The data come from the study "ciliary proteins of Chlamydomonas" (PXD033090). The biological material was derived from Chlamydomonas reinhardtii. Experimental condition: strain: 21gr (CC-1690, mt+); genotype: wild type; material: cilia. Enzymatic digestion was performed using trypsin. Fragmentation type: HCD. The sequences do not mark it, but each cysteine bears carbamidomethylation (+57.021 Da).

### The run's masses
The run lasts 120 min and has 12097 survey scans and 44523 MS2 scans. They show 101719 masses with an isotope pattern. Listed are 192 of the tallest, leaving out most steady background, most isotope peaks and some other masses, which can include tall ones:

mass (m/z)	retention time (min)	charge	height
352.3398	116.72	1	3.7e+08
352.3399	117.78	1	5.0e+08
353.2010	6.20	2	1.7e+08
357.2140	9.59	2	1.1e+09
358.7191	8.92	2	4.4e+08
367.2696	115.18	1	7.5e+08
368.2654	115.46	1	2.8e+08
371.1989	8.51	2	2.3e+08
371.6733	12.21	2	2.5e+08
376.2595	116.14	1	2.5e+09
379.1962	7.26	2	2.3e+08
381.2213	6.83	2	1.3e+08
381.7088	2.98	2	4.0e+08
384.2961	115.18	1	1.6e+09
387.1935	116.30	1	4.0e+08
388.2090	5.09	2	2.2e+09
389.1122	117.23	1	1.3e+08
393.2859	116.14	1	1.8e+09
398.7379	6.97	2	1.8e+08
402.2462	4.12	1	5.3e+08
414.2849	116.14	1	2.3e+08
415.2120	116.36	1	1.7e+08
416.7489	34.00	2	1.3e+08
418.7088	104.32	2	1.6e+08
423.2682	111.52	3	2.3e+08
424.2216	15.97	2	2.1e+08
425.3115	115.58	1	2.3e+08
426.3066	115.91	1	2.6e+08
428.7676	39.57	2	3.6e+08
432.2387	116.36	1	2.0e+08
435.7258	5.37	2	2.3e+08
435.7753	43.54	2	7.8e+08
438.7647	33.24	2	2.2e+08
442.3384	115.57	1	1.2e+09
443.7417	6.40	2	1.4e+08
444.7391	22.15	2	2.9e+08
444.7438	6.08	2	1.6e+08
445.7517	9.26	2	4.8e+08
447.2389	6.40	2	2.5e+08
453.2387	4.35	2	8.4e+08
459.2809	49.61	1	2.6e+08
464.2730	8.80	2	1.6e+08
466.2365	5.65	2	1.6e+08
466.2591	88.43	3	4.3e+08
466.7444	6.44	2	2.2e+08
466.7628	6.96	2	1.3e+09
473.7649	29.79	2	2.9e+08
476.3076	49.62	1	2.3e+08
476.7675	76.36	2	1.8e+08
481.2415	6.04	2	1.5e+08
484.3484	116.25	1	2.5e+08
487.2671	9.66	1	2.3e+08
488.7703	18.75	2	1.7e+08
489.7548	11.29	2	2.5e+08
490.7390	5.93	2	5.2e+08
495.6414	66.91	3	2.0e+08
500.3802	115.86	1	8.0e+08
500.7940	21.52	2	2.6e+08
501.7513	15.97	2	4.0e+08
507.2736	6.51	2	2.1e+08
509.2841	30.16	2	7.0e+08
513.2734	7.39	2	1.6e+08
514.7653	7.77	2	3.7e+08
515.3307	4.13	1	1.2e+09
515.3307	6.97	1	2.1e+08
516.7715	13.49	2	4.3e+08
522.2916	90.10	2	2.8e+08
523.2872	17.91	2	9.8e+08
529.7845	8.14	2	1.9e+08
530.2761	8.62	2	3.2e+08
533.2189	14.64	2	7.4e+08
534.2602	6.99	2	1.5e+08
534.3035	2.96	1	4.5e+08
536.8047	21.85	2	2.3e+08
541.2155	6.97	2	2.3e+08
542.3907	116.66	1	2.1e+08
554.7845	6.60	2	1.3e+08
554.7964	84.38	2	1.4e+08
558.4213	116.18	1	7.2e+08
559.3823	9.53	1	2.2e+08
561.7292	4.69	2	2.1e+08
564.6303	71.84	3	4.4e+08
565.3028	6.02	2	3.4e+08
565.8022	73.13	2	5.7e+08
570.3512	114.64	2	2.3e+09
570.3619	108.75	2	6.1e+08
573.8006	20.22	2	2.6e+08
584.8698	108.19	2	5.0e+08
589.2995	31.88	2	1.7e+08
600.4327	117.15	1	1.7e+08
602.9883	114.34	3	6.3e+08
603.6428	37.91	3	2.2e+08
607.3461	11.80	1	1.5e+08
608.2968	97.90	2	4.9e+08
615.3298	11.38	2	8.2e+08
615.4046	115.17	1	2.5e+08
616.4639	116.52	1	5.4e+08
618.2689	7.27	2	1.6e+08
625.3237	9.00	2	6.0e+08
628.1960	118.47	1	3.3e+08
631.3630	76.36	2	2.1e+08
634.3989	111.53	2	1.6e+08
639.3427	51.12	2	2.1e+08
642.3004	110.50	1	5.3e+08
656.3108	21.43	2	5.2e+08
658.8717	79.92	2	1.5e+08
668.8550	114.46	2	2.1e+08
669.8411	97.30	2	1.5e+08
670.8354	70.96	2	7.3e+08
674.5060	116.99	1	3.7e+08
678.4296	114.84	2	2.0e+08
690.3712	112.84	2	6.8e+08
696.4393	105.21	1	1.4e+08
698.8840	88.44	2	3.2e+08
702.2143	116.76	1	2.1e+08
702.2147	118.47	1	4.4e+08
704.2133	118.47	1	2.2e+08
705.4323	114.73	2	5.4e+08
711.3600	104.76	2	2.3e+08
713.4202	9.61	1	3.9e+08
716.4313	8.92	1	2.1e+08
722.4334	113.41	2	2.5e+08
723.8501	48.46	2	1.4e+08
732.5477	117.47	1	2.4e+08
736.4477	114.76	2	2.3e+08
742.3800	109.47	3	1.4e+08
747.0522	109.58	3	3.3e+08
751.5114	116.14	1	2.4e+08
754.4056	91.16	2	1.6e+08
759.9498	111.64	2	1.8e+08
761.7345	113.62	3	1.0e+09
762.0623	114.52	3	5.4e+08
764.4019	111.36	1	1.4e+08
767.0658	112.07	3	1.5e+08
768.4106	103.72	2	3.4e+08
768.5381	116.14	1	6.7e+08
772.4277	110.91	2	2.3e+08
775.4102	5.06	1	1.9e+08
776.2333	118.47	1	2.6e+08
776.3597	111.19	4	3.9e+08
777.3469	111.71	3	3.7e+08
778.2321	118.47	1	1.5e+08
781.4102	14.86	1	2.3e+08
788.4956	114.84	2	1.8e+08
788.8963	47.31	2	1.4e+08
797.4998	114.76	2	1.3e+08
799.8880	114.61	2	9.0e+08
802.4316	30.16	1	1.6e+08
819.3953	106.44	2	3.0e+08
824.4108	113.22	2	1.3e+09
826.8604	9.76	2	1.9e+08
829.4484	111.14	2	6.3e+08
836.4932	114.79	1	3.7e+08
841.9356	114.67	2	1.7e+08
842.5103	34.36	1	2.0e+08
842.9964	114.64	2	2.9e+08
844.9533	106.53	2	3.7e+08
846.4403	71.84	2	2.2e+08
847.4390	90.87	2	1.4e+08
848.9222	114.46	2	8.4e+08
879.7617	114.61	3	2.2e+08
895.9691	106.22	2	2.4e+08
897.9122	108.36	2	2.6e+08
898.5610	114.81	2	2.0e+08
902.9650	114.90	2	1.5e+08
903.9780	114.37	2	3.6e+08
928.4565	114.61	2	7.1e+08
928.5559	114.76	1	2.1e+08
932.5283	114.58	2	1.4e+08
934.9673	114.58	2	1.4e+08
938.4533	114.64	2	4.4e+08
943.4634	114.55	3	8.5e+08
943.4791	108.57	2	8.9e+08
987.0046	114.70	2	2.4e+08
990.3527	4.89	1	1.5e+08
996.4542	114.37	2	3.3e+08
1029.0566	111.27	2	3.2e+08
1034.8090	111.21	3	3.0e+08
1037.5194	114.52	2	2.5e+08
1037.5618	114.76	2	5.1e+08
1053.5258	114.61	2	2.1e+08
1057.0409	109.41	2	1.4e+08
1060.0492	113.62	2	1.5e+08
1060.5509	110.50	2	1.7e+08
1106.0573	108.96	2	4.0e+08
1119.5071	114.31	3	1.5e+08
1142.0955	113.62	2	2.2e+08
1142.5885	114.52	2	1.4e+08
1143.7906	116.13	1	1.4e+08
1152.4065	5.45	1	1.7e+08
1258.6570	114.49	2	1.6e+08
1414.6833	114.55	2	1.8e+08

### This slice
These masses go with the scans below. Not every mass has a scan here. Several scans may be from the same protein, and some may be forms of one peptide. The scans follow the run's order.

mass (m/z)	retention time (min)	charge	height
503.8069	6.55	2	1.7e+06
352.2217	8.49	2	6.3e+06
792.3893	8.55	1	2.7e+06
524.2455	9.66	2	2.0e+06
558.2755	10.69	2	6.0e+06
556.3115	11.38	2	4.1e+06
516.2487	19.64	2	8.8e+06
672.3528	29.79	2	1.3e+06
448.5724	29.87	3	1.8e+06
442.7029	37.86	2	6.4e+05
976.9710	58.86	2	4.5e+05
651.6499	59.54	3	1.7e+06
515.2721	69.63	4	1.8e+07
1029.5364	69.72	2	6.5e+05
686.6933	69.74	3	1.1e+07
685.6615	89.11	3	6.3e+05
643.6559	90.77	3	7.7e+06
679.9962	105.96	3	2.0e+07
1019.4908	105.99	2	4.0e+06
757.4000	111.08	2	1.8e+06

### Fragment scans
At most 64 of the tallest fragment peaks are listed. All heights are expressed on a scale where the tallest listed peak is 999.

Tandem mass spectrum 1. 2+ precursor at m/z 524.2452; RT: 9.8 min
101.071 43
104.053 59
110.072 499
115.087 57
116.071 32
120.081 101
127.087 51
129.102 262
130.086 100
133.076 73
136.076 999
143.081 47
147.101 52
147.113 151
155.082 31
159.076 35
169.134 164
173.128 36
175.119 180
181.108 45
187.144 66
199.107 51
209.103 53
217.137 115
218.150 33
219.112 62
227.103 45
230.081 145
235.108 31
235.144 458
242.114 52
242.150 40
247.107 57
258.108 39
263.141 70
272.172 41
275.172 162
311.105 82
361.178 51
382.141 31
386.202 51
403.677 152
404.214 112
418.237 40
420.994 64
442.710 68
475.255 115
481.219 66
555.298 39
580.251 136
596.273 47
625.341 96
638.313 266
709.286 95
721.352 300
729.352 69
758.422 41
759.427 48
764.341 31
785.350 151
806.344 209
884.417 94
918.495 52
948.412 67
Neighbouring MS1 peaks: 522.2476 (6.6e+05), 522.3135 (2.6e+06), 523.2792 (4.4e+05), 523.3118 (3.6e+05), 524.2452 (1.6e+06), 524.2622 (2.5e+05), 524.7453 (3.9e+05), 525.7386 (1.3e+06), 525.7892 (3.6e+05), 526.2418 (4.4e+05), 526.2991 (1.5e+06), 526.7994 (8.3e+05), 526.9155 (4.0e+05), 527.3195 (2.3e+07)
Marked peaks: y1 +K at 147.113, y2 +A at 218.150, y3 +G at 275.172, y4 +E at 404.214, y5 +A at 475.255, y6 +Y at 638.313, y7 +M(ox) at 785.350, y8 +Y at 948.412, b2 +VY at 263.141, y1-H2O at 129.102, y1-NH3 at 130.086, y4-H2O at 386.202, y7-CH4SO at 721.352, y8-CH4SO at 884.417, a2 at 235.144, internal AEG at 258.108, internal M(ox)YA at 382.141, imm. M at 104.053, imm. Y at 136.076
Ranked matches:
* VYM(ox)YAEGAK - 99%

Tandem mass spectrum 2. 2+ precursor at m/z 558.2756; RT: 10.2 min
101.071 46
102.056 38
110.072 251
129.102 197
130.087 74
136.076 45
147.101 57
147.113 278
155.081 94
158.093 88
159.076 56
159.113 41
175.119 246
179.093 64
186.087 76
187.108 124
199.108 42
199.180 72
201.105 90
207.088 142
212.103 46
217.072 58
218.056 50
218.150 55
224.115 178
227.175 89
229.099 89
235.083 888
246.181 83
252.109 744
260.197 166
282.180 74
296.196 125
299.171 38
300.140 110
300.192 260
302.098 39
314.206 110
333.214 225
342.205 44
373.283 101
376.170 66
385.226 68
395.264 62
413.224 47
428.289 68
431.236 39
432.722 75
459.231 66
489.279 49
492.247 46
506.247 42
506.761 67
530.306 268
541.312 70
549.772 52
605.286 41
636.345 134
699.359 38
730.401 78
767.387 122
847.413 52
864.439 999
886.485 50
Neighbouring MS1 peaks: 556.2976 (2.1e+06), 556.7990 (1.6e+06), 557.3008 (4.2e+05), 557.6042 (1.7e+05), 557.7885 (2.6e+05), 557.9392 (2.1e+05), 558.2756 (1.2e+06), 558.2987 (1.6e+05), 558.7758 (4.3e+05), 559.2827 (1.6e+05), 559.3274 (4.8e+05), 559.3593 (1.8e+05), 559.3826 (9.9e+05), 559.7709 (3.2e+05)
Marked peaks: y1 +R at 175.119, y4 +VSQ at 489.279, y5 +F at 636.345, y6 +M at 767.387, y7 +P at 864.439, y7(2+) at 432.722, b2 +NH at 252.109, y1-NH3 at 158.093, y7-NH3 at 847.413, y8-H2O(2+) at 492.247, b2-NH3 at 235.083, a2 at 224.115, internal VS-CO at 159.113, internal VS at 187.108, internal PM-CO at 201.105, internal PM at 229.099, internal PMF at 376.170, imm. Q at 101.071, imm. H at 110.072
Ranked matches:
* NHPMFVSQR - 99%

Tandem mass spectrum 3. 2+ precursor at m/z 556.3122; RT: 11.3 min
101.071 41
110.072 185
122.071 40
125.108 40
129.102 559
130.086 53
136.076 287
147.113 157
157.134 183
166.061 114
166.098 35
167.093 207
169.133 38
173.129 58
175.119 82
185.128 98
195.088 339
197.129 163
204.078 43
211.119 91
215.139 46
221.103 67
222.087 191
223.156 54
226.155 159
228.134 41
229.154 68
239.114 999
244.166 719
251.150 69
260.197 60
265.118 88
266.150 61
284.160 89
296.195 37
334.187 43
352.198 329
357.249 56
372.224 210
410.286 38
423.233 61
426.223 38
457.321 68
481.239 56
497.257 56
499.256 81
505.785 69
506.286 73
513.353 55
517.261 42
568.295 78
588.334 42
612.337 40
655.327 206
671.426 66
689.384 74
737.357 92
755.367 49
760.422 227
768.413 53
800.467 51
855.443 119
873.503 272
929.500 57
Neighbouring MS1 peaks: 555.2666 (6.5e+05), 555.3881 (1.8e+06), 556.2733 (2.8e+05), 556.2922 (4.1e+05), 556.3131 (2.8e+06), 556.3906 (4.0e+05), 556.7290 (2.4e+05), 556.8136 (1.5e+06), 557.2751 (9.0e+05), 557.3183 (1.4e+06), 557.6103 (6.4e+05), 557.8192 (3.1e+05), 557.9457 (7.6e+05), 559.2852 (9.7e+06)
Marked peaks: y1 +K at 147.113, y2 +P at 244.166, y3 +L at 357.249, y6 +SGS at 588.334, y7 +T at 689.384, y8 +A at 760.422, y9 +L at 873.503, y10(2+) +H at 505.785, b2 +TH at 239.114, b3 +L at 352.198, b4 +A at 423.233, b8 at 755.367, y1-H2O at 129.102, y1-NH3 at 130.086, y2-H2O at 226.155, b2-H2O at 221.103, b3-H2O at 334.187, b8-H2O at 737.357, a2 at 211.119, internal LA-CO at 157.134, internal LA at 185.128, internal HL-CO at 223.156, internal HL at 251.150, imm. H at 110.072, y10(2+) 13C at 506.286
Ranked matches:
* THLATSGSLPK - 99%

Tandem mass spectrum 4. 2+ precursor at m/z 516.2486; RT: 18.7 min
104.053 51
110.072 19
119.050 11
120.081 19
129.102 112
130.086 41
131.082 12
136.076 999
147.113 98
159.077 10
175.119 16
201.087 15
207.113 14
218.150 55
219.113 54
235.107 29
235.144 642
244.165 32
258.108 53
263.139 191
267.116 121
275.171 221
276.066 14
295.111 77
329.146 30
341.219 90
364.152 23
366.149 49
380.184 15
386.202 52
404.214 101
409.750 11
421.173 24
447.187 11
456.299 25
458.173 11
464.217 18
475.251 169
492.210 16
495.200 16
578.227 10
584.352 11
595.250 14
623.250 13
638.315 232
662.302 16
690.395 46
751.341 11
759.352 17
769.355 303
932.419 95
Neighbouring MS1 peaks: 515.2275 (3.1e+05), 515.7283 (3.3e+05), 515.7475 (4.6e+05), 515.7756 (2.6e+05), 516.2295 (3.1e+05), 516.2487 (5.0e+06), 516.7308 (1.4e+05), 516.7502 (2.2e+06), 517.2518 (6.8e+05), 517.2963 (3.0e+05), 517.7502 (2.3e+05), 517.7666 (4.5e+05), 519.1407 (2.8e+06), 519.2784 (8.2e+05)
Relative to scan 1, the neutral mass is about 15.99 Da lighter. Shared peaks include that scan's b2, y1, y2, y3, y4, y5 and y6. Moved by the same mass: scan 1's y7 to 769.355, y8 to 932.419.
Marked peaks: y1 +K at 147.113, y2 +A at 218.150, y3 +G at 275.171, y4 +E at 404.214, y5 +A at 475.251, y6 +Y at 638.315, y7 +M at 769.355, y8 +Y at 932.419, b2 +VY at 263.139, y1-H2O at 129.102, y1-NH3 at 130.086, y4-H2O at 386.202, y7-H2O at 751.341, a2 at 235.144, internal AE at 201.087, internal YA-CO at 207.113, internal YA at 235.107, internal AEG at 258.108, internal YM-CO at 267.116, internal YM at 295.111, internal AEGA at 329.146, internal YAE at 364.152, internal MYA at 366.149, internal YAEG at 421.173, internal YMY at 458.173, imm. M at 104.053, imm. Y at 136.076
Ranked matches:
* VYMYAEGAK - 99%

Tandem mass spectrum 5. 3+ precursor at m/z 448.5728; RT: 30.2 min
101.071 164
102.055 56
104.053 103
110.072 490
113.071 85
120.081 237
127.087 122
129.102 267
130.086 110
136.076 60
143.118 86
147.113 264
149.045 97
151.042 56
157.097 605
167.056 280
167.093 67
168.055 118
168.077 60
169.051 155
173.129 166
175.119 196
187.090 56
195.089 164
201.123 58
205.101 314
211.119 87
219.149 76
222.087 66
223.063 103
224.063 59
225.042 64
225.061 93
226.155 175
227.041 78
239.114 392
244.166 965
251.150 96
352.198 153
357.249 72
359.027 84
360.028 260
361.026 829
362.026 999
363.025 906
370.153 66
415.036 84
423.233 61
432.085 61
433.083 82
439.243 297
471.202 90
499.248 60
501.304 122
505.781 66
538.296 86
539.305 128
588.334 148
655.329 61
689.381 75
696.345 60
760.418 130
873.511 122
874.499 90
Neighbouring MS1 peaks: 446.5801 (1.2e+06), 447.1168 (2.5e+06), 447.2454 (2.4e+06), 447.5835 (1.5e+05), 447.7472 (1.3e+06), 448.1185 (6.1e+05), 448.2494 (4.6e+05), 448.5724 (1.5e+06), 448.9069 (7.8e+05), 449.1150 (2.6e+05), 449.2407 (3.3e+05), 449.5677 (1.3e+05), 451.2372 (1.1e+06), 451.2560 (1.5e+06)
Relative to scan 3, this peptide measures about 232.09 Da heavier. Recurring here: scan 3's y1, y2, y3, y6, y7, y8, y9 and y10(2+). Moved by the same mass: scan 3's b2 to 471.202 (b4 here), b4 to 655.329 (b6 here).
Marked peaks: y1 +K at 147.113, y2 +P at 244.166, y3 +L at 357.249, y5 +GS at 501.304, y6 +S at 588.334, y7 +T at 689.381, y8 +A at 760.418, y9 +L at 873.511, y10(2+) +H at 505.781, b4 at 471.202, b6 +LA at 655.329, y1-H2O at 129.102, y1-NH3 at 130.086, y2-H2O at 226.155, a2 at 205.101, internal THL at 352.198, internal MTH at 370.153, internal THLA at 423.233, imm. M at 104.053, imm. H at 110.072
Ranked matches:
* TMTHLATSGSLPK - 99%

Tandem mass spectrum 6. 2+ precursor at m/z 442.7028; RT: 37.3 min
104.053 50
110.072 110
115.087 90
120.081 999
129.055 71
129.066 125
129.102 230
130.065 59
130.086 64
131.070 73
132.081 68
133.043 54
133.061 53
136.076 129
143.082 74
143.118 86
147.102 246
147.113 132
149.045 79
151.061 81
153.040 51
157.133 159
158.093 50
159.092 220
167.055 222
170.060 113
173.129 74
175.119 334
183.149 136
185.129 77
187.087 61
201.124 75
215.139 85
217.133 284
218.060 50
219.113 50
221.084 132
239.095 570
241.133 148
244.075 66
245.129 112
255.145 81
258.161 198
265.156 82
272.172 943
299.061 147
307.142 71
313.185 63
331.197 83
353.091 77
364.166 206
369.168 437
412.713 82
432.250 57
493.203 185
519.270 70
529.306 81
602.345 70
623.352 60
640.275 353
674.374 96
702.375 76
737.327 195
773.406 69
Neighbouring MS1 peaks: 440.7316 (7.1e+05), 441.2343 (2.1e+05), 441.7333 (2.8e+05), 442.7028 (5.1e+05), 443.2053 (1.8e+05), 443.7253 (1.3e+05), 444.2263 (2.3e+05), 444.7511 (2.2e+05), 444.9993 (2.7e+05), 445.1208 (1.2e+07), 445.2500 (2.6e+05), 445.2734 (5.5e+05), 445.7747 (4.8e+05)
Marked peaks: y1 +K at 147.113, y2 +C at 307.142, y3 +G at 364.166, y4 +E at 493.203, y5 +F at 640.275, y6 +P at 737.327, y6(2+) at 369.168, b2 +FP at 245.129, y1-H2O at 129.102, y1-NH3 at 130.086, a2 at 217.133, imm. F at 120.081, imm. C(cam) at 133.043
Ranked matches:
* FPFEGCK - 99%

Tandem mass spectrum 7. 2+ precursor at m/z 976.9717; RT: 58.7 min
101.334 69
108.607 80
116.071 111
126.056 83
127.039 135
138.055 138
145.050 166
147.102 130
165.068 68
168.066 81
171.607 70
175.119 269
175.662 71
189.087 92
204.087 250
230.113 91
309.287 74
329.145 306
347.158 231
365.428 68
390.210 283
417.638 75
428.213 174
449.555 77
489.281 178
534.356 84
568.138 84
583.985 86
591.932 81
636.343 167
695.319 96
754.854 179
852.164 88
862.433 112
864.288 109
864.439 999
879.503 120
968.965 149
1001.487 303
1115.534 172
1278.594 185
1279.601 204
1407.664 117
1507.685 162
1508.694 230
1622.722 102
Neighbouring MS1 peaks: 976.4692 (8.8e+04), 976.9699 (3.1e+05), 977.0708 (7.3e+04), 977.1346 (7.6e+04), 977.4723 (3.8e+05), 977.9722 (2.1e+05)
Compared with scan 2, this peptide measures about 837.39 Da heavier. Shared peaks include scan 2's y1, y4, y5 and y7.
Marked peaks: y1 +R at 175.119, y3 +SQ at 390.210, y4 +V at 489.281, y5 +F at 636.343, y7 +PM at 864.439, y8 +H at 1001.487, y9 +N at 1115.534, y10 +Y at 1278.594, y12 +TQ at 1507.685, b2 +ST at 189.087, b4 +GT at 347.158, y11-NH3(2+) at 695.319, b4-H2O at 329.145, b5-H2O at 428.213, internal TQ at 230.113, y10 13C at 1279.601, y12 13C at 1508.694
Ranked matches:
* STGTVTQYNHPMFVSQR - 99%

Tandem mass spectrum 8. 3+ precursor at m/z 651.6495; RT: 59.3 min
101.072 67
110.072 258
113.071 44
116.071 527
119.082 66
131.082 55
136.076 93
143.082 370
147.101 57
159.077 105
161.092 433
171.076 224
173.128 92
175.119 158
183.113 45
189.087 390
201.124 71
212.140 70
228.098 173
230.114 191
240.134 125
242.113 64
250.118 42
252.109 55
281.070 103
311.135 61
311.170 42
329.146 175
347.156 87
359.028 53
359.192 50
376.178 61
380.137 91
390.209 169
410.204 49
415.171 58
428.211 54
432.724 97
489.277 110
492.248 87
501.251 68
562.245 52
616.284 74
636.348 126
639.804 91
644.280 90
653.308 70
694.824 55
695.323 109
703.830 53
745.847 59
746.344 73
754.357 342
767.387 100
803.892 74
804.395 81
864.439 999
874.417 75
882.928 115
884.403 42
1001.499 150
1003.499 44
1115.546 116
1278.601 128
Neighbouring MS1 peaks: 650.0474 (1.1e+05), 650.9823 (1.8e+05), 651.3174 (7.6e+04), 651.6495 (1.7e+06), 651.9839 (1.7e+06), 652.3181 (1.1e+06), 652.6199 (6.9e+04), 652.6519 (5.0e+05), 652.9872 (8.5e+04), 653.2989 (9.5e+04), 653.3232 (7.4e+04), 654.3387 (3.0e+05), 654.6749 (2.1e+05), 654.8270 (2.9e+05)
The same neutral mass as scan 7, in a different charge state. Recurring here: that scan's y1, y3, y4, y5, y7, y8, y9 and y10.
Marked peaks: y1 +R at 175.119, y3 +SQ at 390.209, y4 +V at 489.277, y5 +F at 636.348, y6 +M at 767.387, y7 +P at 864.439, y7(2+) at 432.724, y8 +H at 1001.499, y8(2+) at 501.251, y9 +N at 1115.546, y10 +Y at 1278.601, y10(2+) at 639.804, y11(2+) +Q at 703.830, y12(2+) +T at 754.357, y13(2+) +V at 803.892, y15(2+) +GT at 882.928, b2 +ST at 189.087, b4 +GT at 347.156, y8-H2O(2+) at 492.248, y11-H2O(2+) at 694.824, y11-NH3(2+) at 695.323, y12-NH3(2+) at 745.847, y15-NH3(2+) at 874.417, b2-H2O at 171.076, b3-H2O at 228.098, b4-H2O at 329.146, b5-H2O at 428.211, a2 at 161.092, internal TG-CO at 131.082, internal TG at 159.077, internal TV-CO at 173.128, internal TV-H2O at 183.113, internal TV at 201.124, internal TQ at 230.114, internal NH at 252.109, internal TGTV at 359.192, internal YNH at 415.171, imm. Q at 101.072, imm. H at 110.072, imm. Y at 136.076, y12-NH3(2+) 13C at 746.344, y13(2+) 13C at 804.395
Ranked matches:
* STGTVTQYNHPMFVSQR - 99%

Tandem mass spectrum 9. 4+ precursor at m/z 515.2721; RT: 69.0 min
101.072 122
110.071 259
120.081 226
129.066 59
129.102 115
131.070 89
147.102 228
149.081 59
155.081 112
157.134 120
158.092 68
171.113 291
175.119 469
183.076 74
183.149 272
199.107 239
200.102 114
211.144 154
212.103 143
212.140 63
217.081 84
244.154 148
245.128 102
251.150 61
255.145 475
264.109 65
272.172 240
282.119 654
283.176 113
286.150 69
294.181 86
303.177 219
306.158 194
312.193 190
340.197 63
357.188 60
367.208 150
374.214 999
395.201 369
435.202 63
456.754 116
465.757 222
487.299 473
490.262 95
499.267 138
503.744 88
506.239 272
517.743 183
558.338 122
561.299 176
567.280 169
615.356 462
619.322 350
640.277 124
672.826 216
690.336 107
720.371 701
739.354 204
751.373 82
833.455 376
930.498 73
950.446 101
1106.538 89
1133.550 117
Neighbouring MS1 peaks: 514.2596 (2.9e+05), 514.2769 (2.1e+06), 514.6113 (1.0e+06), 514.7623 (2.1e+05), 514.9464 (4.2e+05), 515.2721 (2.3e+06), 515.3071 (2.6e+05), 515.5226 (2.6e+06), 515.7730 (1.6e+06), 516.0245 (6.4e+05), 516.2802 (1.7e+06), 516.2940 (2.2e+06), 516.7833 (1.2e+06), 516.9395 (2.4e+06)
Marked peaks: y1 +R at 175.119, y2 +Q at 303.177, y3 +A at 374.214, y4 +I at 487.299, y4(2+) at 244.154, y5 +A at 558.338, y6 +G at 615.356, b3 +SGH at 282.119, b4 +L at 395.201, b10(2+) at 517.743, b11 +V at 1133.550, b11(2+) at 567.280, b14(2+) +PGG at 672.826, y1-NH3 at 158.092, y2-NH3 at 286.150, y3-NH3 at 357.188, b3-H2O at 264.109, a4 at 367.208, internal GA at 129.066, internal PG at 155.081, internal LP-CO at 183.149, internal AQ at 200.102, internal LP at 211.144, internal PGG at 212.103, internal HL at 251.150, imm. Q at 101.072, imm. H at 110.071
Ranked matches:
* SGHLPGYQGHVPGGVGAIAQR - 99%

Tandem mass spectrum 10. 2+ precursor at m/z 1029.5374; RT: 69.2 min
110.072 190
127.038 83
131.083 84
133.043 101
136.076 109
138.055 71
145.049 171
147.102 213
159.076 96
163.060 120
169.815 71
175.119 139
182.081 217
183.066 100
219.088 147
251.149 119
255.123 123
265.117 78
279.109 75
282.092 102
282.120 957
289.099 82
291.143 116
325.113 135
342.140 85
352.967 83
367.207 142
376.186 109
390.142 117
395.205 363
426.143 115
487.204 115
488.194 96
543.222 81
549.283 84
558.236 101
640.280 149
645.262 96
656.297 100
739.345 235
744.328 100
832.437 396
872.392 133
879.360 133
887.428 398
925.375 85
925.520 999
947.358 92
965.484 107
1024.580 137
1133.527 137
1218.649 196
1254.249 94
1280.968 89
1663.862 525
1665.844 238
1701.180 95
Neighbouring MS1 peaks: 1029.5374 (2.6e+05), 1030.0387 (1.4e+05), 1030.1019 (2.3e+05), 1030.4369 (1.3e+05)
Same neutral mass as scan 9, in a different charge state and at about the same time. Recurring here: that scan's b3, b4, b11 and y1.
Marked peaks: y1 +R at 175.119, y10 at 925.520, y11 +V at 1024.580, y13 +GH at 1218.649, y17 at 1663.862, y17(2+) at 832.437, b3 +SGH at 282.120, b4 +L at 395.205, b6 +PG at 549.283, b11 at 1133.527, a4 at 367.207, internal HL at 251.149, internal PGYQGH at 640.280, imm. H at 110.072, imm. Y at 136.076
Ranked matches:
* SGHLPGYQGHVPGGVGAIAQR - 90%

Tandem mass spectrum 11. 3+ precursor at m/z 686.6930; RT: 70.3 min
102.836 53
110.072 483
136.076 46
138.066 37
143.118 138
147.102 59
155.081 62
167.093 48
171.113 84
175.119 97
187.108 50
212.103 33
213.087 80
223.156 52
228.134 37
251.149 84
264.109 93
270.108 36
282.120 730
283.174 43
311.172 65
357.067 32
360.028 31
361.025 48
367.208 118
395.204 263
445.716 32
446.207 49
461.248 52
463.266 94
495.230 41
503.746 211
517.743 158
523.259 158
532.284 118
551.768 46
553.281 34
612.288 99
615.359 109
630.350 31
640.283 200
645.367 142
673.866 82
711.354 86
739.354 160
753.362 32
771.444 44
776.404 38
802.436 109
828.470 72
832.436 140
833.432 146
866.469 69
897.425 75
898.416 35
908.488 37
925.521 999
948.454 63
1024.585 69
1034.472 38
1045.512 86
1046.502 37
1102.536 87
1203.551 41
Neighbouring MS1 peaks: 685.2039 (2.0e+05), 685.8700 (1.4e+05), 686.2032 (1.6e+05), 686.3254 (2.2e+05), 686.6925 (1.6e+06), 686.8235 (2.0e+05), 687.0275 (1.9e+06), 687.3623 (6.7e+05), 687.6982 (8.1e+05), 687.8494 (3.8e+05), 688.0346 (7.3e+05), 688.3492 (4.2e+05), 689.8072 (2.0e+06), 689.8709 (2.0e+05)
The same neutral mass as scan 9, in a different charge state. Recurring here: scan 9's b3, b4, b10(2+), y1 and y6.
Marked peaks: y1 +R at 175.119, y6 at 615.359, y8 +GV at 771.444, y9 +G at 828.470, y10 +P at 925.521, y10(2+) at 463.266, y11 +V at 1024.585, y14(2+) +QGH at 673.866, y17(2+) +PGY at 832.436, b3 +SGH at 282.120, b4 +L at 395.204, b9 at 897.425, b10 +H at 1034.472, b10(2+) at 517.743, y10-NH3 at 908.488, b3-H2O at 264.109, a4 at 367.208, internal PG at 155.081, internal PGG at 212.103, internal HL-CO at 223.156, internal VGA at 228.134, internal HL at 251.149, internal VPGG at 311.172, internal PGYQ at 446.207, internal PGYQGH at 640.283, imm. H at 110.072, imm. Y at 136.076
Ranked matches:
* SGHLPGYQGHVPGGVGAIAQR - 99%

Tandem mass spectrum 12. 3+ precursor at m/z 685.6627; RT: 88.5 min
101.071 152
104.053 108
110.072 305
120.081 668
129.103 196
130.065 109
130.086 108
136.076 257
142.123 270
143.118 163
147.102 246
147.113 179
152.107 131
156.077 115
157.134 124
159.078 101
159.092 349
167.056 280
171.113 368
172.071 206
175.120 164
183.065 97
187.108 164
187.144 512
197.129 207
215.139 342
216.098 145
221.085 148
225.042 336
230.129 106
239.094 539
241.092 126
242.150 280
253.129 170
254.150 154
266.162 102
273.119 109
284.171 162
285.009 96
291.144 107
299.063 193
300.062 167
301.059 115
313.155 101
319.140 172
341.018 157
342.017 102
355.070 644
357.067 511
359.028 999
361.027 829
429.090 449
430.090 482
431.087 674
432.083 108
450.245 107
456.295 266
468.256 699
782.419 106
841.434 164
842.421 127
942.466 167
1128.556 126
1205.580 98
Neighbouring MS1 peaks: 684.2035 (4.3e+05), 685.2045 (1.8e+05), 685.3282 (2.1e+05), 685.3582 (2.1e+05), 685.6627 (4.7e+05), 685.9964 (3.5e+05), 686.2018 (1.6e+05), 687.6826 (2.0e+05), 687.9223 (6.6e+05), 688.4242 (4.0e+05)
Marked peaks: y1 +K at 147.113, y2 +H at 284.171, y4 +PS at 468.256, y7 +NSL at 782.419, b2 +LT at 215.139, y1-H2O at 129.103, y1-NH3 at 130.086, y2-H2O at 266.162, y4-H2O at 450.245, b2-H2O at 197.129, b3-H2O at 254.150, a2 at 187.144, internal TGN at 273.119, internal GNF at 319.140, imm. Q at 101.071, imm. M at 104.053, imm. H at 110.072, imm. F at 120.081
Ranked matches:
* LTGNFTSQFEM(ox)NSLPSHK picked at isotope +1 - 90%

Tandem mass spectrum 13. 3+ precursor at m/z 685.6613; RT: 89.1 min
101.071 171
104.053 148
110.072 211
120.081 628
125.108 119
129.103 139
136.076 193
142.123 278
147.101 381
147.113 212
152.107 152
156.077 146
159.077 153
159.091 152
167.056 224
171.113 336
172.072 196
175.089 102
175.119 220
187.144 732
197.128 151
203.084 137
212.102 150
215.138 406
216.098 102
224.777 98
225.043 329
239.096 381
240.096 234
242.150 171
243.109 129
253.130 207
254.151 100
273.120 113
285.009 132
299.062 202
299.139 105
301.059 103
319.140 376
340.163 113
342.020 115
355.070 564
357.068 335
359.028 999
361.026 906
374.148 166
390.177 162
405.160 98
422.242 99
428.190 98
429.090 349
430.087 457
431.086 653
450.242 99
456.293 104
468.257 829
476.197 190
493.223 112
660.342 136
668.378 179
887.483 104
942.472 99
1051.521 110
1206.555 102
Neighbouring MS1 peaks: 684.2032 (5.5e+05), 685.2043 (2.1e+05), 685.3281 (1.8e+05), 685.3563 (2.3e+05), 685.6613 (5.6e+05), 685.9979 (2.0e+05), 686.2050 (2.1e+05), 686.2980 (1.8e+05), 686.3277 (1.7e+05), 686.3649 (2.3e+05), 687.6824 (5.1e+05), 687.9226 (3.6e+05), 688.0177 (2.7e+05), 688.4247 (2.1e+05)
Marked peaks: y1 +K at 147.113, y4 +PSH at 468.257, y6 +SL at 668.378, b2 +LT at 215.138, y1-H2O at 129.103, y4-H2O at 450.242, b2-H2O at 197.128, b3-H2O at 254.151, a2 at 187.144, internal TGN at 273.120, internal GNF at 319.140, imm. Q at 101.071, imm. M at 104.053, imm. H at 110.072, imm. F at 120.081
Ranked matches:
* LTGNFTSQFEM(ox)NSLPSHK picked at isotope +1 - 55%

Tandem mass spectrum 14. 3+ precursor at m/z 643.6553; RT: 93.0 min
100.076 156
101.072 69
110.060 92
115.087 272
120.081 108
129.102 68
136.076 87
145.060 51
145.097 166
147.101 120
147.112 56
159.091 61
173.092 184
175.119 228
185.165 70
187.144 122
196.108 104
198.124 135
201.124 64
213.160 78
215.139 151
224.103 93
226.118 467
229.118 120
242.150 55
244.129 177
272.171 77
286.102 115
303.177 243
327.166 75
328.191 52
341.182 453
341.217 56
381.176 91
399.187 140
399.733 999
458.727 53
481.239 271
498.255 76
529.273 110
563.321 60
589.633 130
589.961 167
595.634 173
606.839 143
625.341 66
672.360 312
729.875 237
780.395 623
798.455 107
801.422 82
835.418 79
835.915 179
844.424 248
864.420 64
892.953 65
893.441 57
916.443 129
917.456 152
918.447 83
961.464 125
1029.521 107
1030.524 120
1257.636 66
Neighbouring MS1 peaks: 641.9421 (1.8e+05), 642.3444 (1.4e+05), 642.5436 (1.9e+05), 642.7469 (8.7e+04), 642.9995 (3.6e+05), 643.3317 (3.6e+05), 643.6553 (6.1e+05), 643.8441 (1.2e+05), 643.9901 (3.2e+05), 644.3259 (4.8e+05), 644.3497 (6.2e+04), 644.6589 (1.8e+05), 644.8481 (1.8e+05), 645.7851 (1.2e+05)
Marked peaks: y1 +R at 175.119, y2 +Q at 303.177, y4 +PE at 529.273, y6 +LR at 798.455, y6(2+) at 399.733, y9(2+) +LVD at 563.321, y10(2+) +S at 606.839, y11(2+) +M at 672.360, y12(2+) +D at 729.875, y13(2+) +T at 780.395, y14(2+) +Q at 844.424, y15(2+) +P at 892.953, y15(3+) at 595.634, b2 +GS at 145.060, y14-H2O(2+) at 835.418, y14-NH3(2+) at 835.915, b3-H2O at 224.103, internal PQT at 327.166, imm. Q at 101.072
Ranked matches:
* GSPQTDMSLVDLRPEQR - 99%

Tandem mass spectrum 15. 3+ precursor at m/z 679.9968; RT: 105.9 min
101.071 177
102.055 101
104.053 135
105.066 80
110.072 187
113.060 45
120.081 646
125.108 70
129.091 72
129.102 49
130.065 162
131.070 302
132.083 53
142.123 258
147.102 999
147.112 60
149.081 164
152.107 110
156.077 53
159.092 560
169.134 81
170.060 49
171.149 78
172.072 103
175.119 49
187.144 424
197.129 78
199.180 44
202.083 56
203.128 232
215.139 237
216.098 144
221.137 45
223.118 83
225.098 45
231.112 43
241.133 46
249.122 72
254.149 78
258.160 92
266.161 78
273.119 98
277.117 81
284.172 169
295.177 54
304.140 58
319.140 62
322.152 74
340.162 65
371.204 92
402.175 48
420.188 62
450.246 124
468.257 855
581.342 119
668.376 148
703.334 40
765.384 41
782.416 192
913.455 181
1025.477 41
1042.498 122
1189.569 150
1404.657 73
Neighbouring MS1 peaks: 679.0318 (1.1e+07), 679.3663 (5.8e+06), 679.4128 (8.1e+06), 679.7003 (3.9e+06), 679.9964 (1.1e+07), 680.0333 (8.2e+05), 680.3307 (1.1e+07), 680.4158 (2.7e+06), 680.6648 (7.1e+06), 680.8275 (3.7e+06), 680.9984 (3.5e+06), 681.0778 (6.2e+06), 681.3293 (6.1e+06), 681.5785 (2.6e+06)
Marked peaks: y1 +K at 147.112, y2 +H at 284.172, y3 +S at 371.204, y4 +P at 468.257, y5 +L at 581.342, y6 +S at 668.376, y7 +N at 782.416, y8 +M at 913.455, y9 +E at 1042.498, y10 +F at 1189.569, y12 +SQ at 1404.657, b2 +LT at 215.139, y1-H2O at 129.102, y2-H2O at 266.161, y4-H2O at 450.246, y7-NH3 at 765.384, y9-NH3 at 1025.477, b2-H2O at 197.129, b3-H2O at 254.149, a2 at 187.144, internal GN at 172.072, internal NS at 202.083, internal SQ at 216.098, internal SH at 225.098, internal FT-H2O at 231.112, internal FT at 249.122, internal TGN at 273.119, internal FE at 277.117, internal PSH-H2O at 304.140, internal GNF at 319.140, internal PSH at 322.152, internal TGNF at 420.188, imm. Q at 101.071, imm. E at 102.055, imm. M at 104.053, imm. H at 110.072, imm. F at 120.081
Ranked matches:
* LTGNFTSQFEMNSLPSHK - 99%

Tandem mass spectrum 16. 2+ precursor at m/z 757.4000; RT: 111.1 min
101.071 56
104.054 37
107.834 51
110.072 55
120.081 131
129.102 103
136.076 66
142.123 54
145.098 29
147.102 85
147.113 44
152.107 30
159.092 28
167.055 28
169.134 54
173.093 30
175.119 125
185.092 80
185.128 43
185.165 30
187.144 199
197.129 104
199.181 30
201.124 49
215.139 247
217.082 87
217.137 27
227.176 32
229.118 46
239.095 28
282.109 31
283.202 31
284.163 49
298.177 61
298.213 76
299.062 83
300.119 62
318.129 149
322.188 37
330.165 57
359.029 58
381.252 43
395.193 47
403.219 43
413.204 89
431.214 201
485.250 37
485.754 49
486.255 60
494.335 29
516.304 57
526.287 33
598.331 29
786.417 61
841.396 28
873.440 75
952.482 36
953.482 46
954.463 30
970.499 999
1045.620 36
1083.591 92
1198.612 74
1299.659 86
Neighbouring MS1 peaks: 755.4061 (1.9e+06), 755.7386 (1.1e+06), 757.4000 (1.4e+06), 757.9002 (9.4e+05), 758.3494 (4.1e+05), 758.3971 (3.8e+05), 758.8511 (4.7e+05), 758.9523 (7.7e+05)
Marked peaks: y1 +R at 175.119, y2 +F at 322.188, y3 +Y at 485.250, y4 +L at 598.331, y6 +ST at 786.417, y7 +S at 873.440, y8 +P at 970.499, y8(2+) at 485.754, y9 +L at 1083.591, y10 +D at 1198.612, y11 +T at 1299.659, b2 +LT at 215.139, b4 +TD at 431.214, y8-H2O at 952.482, y8-NH3 at 953.482, b2-H2O at 197.129, b3-H2O at 298.177, b4-H2O at 413.204, b5-H2O at 526.287, a2 at 187.144, a4 at 403.219, internal PS at 185.092, internal DL-CO at 201.124, internal TD at 217.082, internal DL at 229.118, internal TTD-H2O at 300.119, internal TTD at 318.129, internal TDL at 330.165, internal PSSTL at 486.255, imm. F at 120.081, imm. Y at 136.076
Ranked matches:
* LTTDLPSSTLYFR - 90%

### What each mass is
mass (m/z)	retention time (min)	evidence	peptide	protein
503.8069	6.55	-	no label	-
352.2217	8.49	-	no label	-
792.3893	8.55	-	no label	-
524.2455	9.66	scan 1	VYM(ox)YAEGAK	Uncharacterized protein (A8JF23)
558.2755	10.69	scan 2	NHPMFVSQR	Uncharacterized protein (A8JF23)
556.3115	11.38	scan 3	THLATSGSLPK	Uncharacterized protein (A8JF23)
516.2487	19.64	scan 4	VYMYAEGAK	Uncharacterized protein (A8JF23)
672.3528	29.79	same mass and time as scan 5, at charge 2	TMTHLATSGSLPK	Uncharacterized protein (A8JF23)
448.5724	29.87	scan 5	TMTHLATSGSLPK	Uncharacterized protein (A8JF23)
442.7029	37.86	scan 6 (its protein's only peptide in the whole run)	FPFEGCK	C-type lectin domain-containing protein (A0A2K3DW02) (rests on one peptide)
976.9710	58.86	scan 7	STGTVTQYNHPMFVSQR	Uncharacterized protein (A8JF23)
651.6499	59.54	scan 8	STGTVTQYNHPMFVSQR	Uncharacterized protein (A8JF23)
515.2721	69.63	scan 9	SGHLPGYQGHVPGGVGAIAQR	Uncharacterized protein (A8JF23)
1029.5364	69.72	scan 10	SGHLPGYQGHVPGGVGAIAQR	Uncharacterized protein (A8JF23)
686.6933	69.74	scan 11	SGHLPGYQGHVPGGVGAIAQR	Uncharacterized protein (A8JF23)
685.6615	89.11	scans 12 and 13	LTGNFTSQFEM(ox)NSLPSHK picked at isotope +1	Uncharacterized protein (A8JF23)
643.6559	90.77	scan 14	GSPQTDMSLVDLRPEQR	Uncharacterized protein (A8JF23)
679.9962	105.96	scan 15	LTGNFTSQFEMNSLPSHK	Uncharacterized protein (A8JF23)
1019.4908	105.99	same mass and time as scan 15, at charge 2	LTGNFTSQFEMNSLPSHK	Uncharacterized protein (A8JF23)
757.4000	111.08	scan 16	LTTDLPSSTLYFR	-

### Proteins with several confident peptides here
- Scans 1, 2, 3, 4, 5, 7, 8, 9, 10, 11, 12, 14 and 15: 8 peptides of Uncharacterized protein (CHLRE_11g467561v5, A8JF23). These scans cover residues 18-52, 60-80, 88-117 and 122-130 of its 146 residues. Scan 13 may belong here too.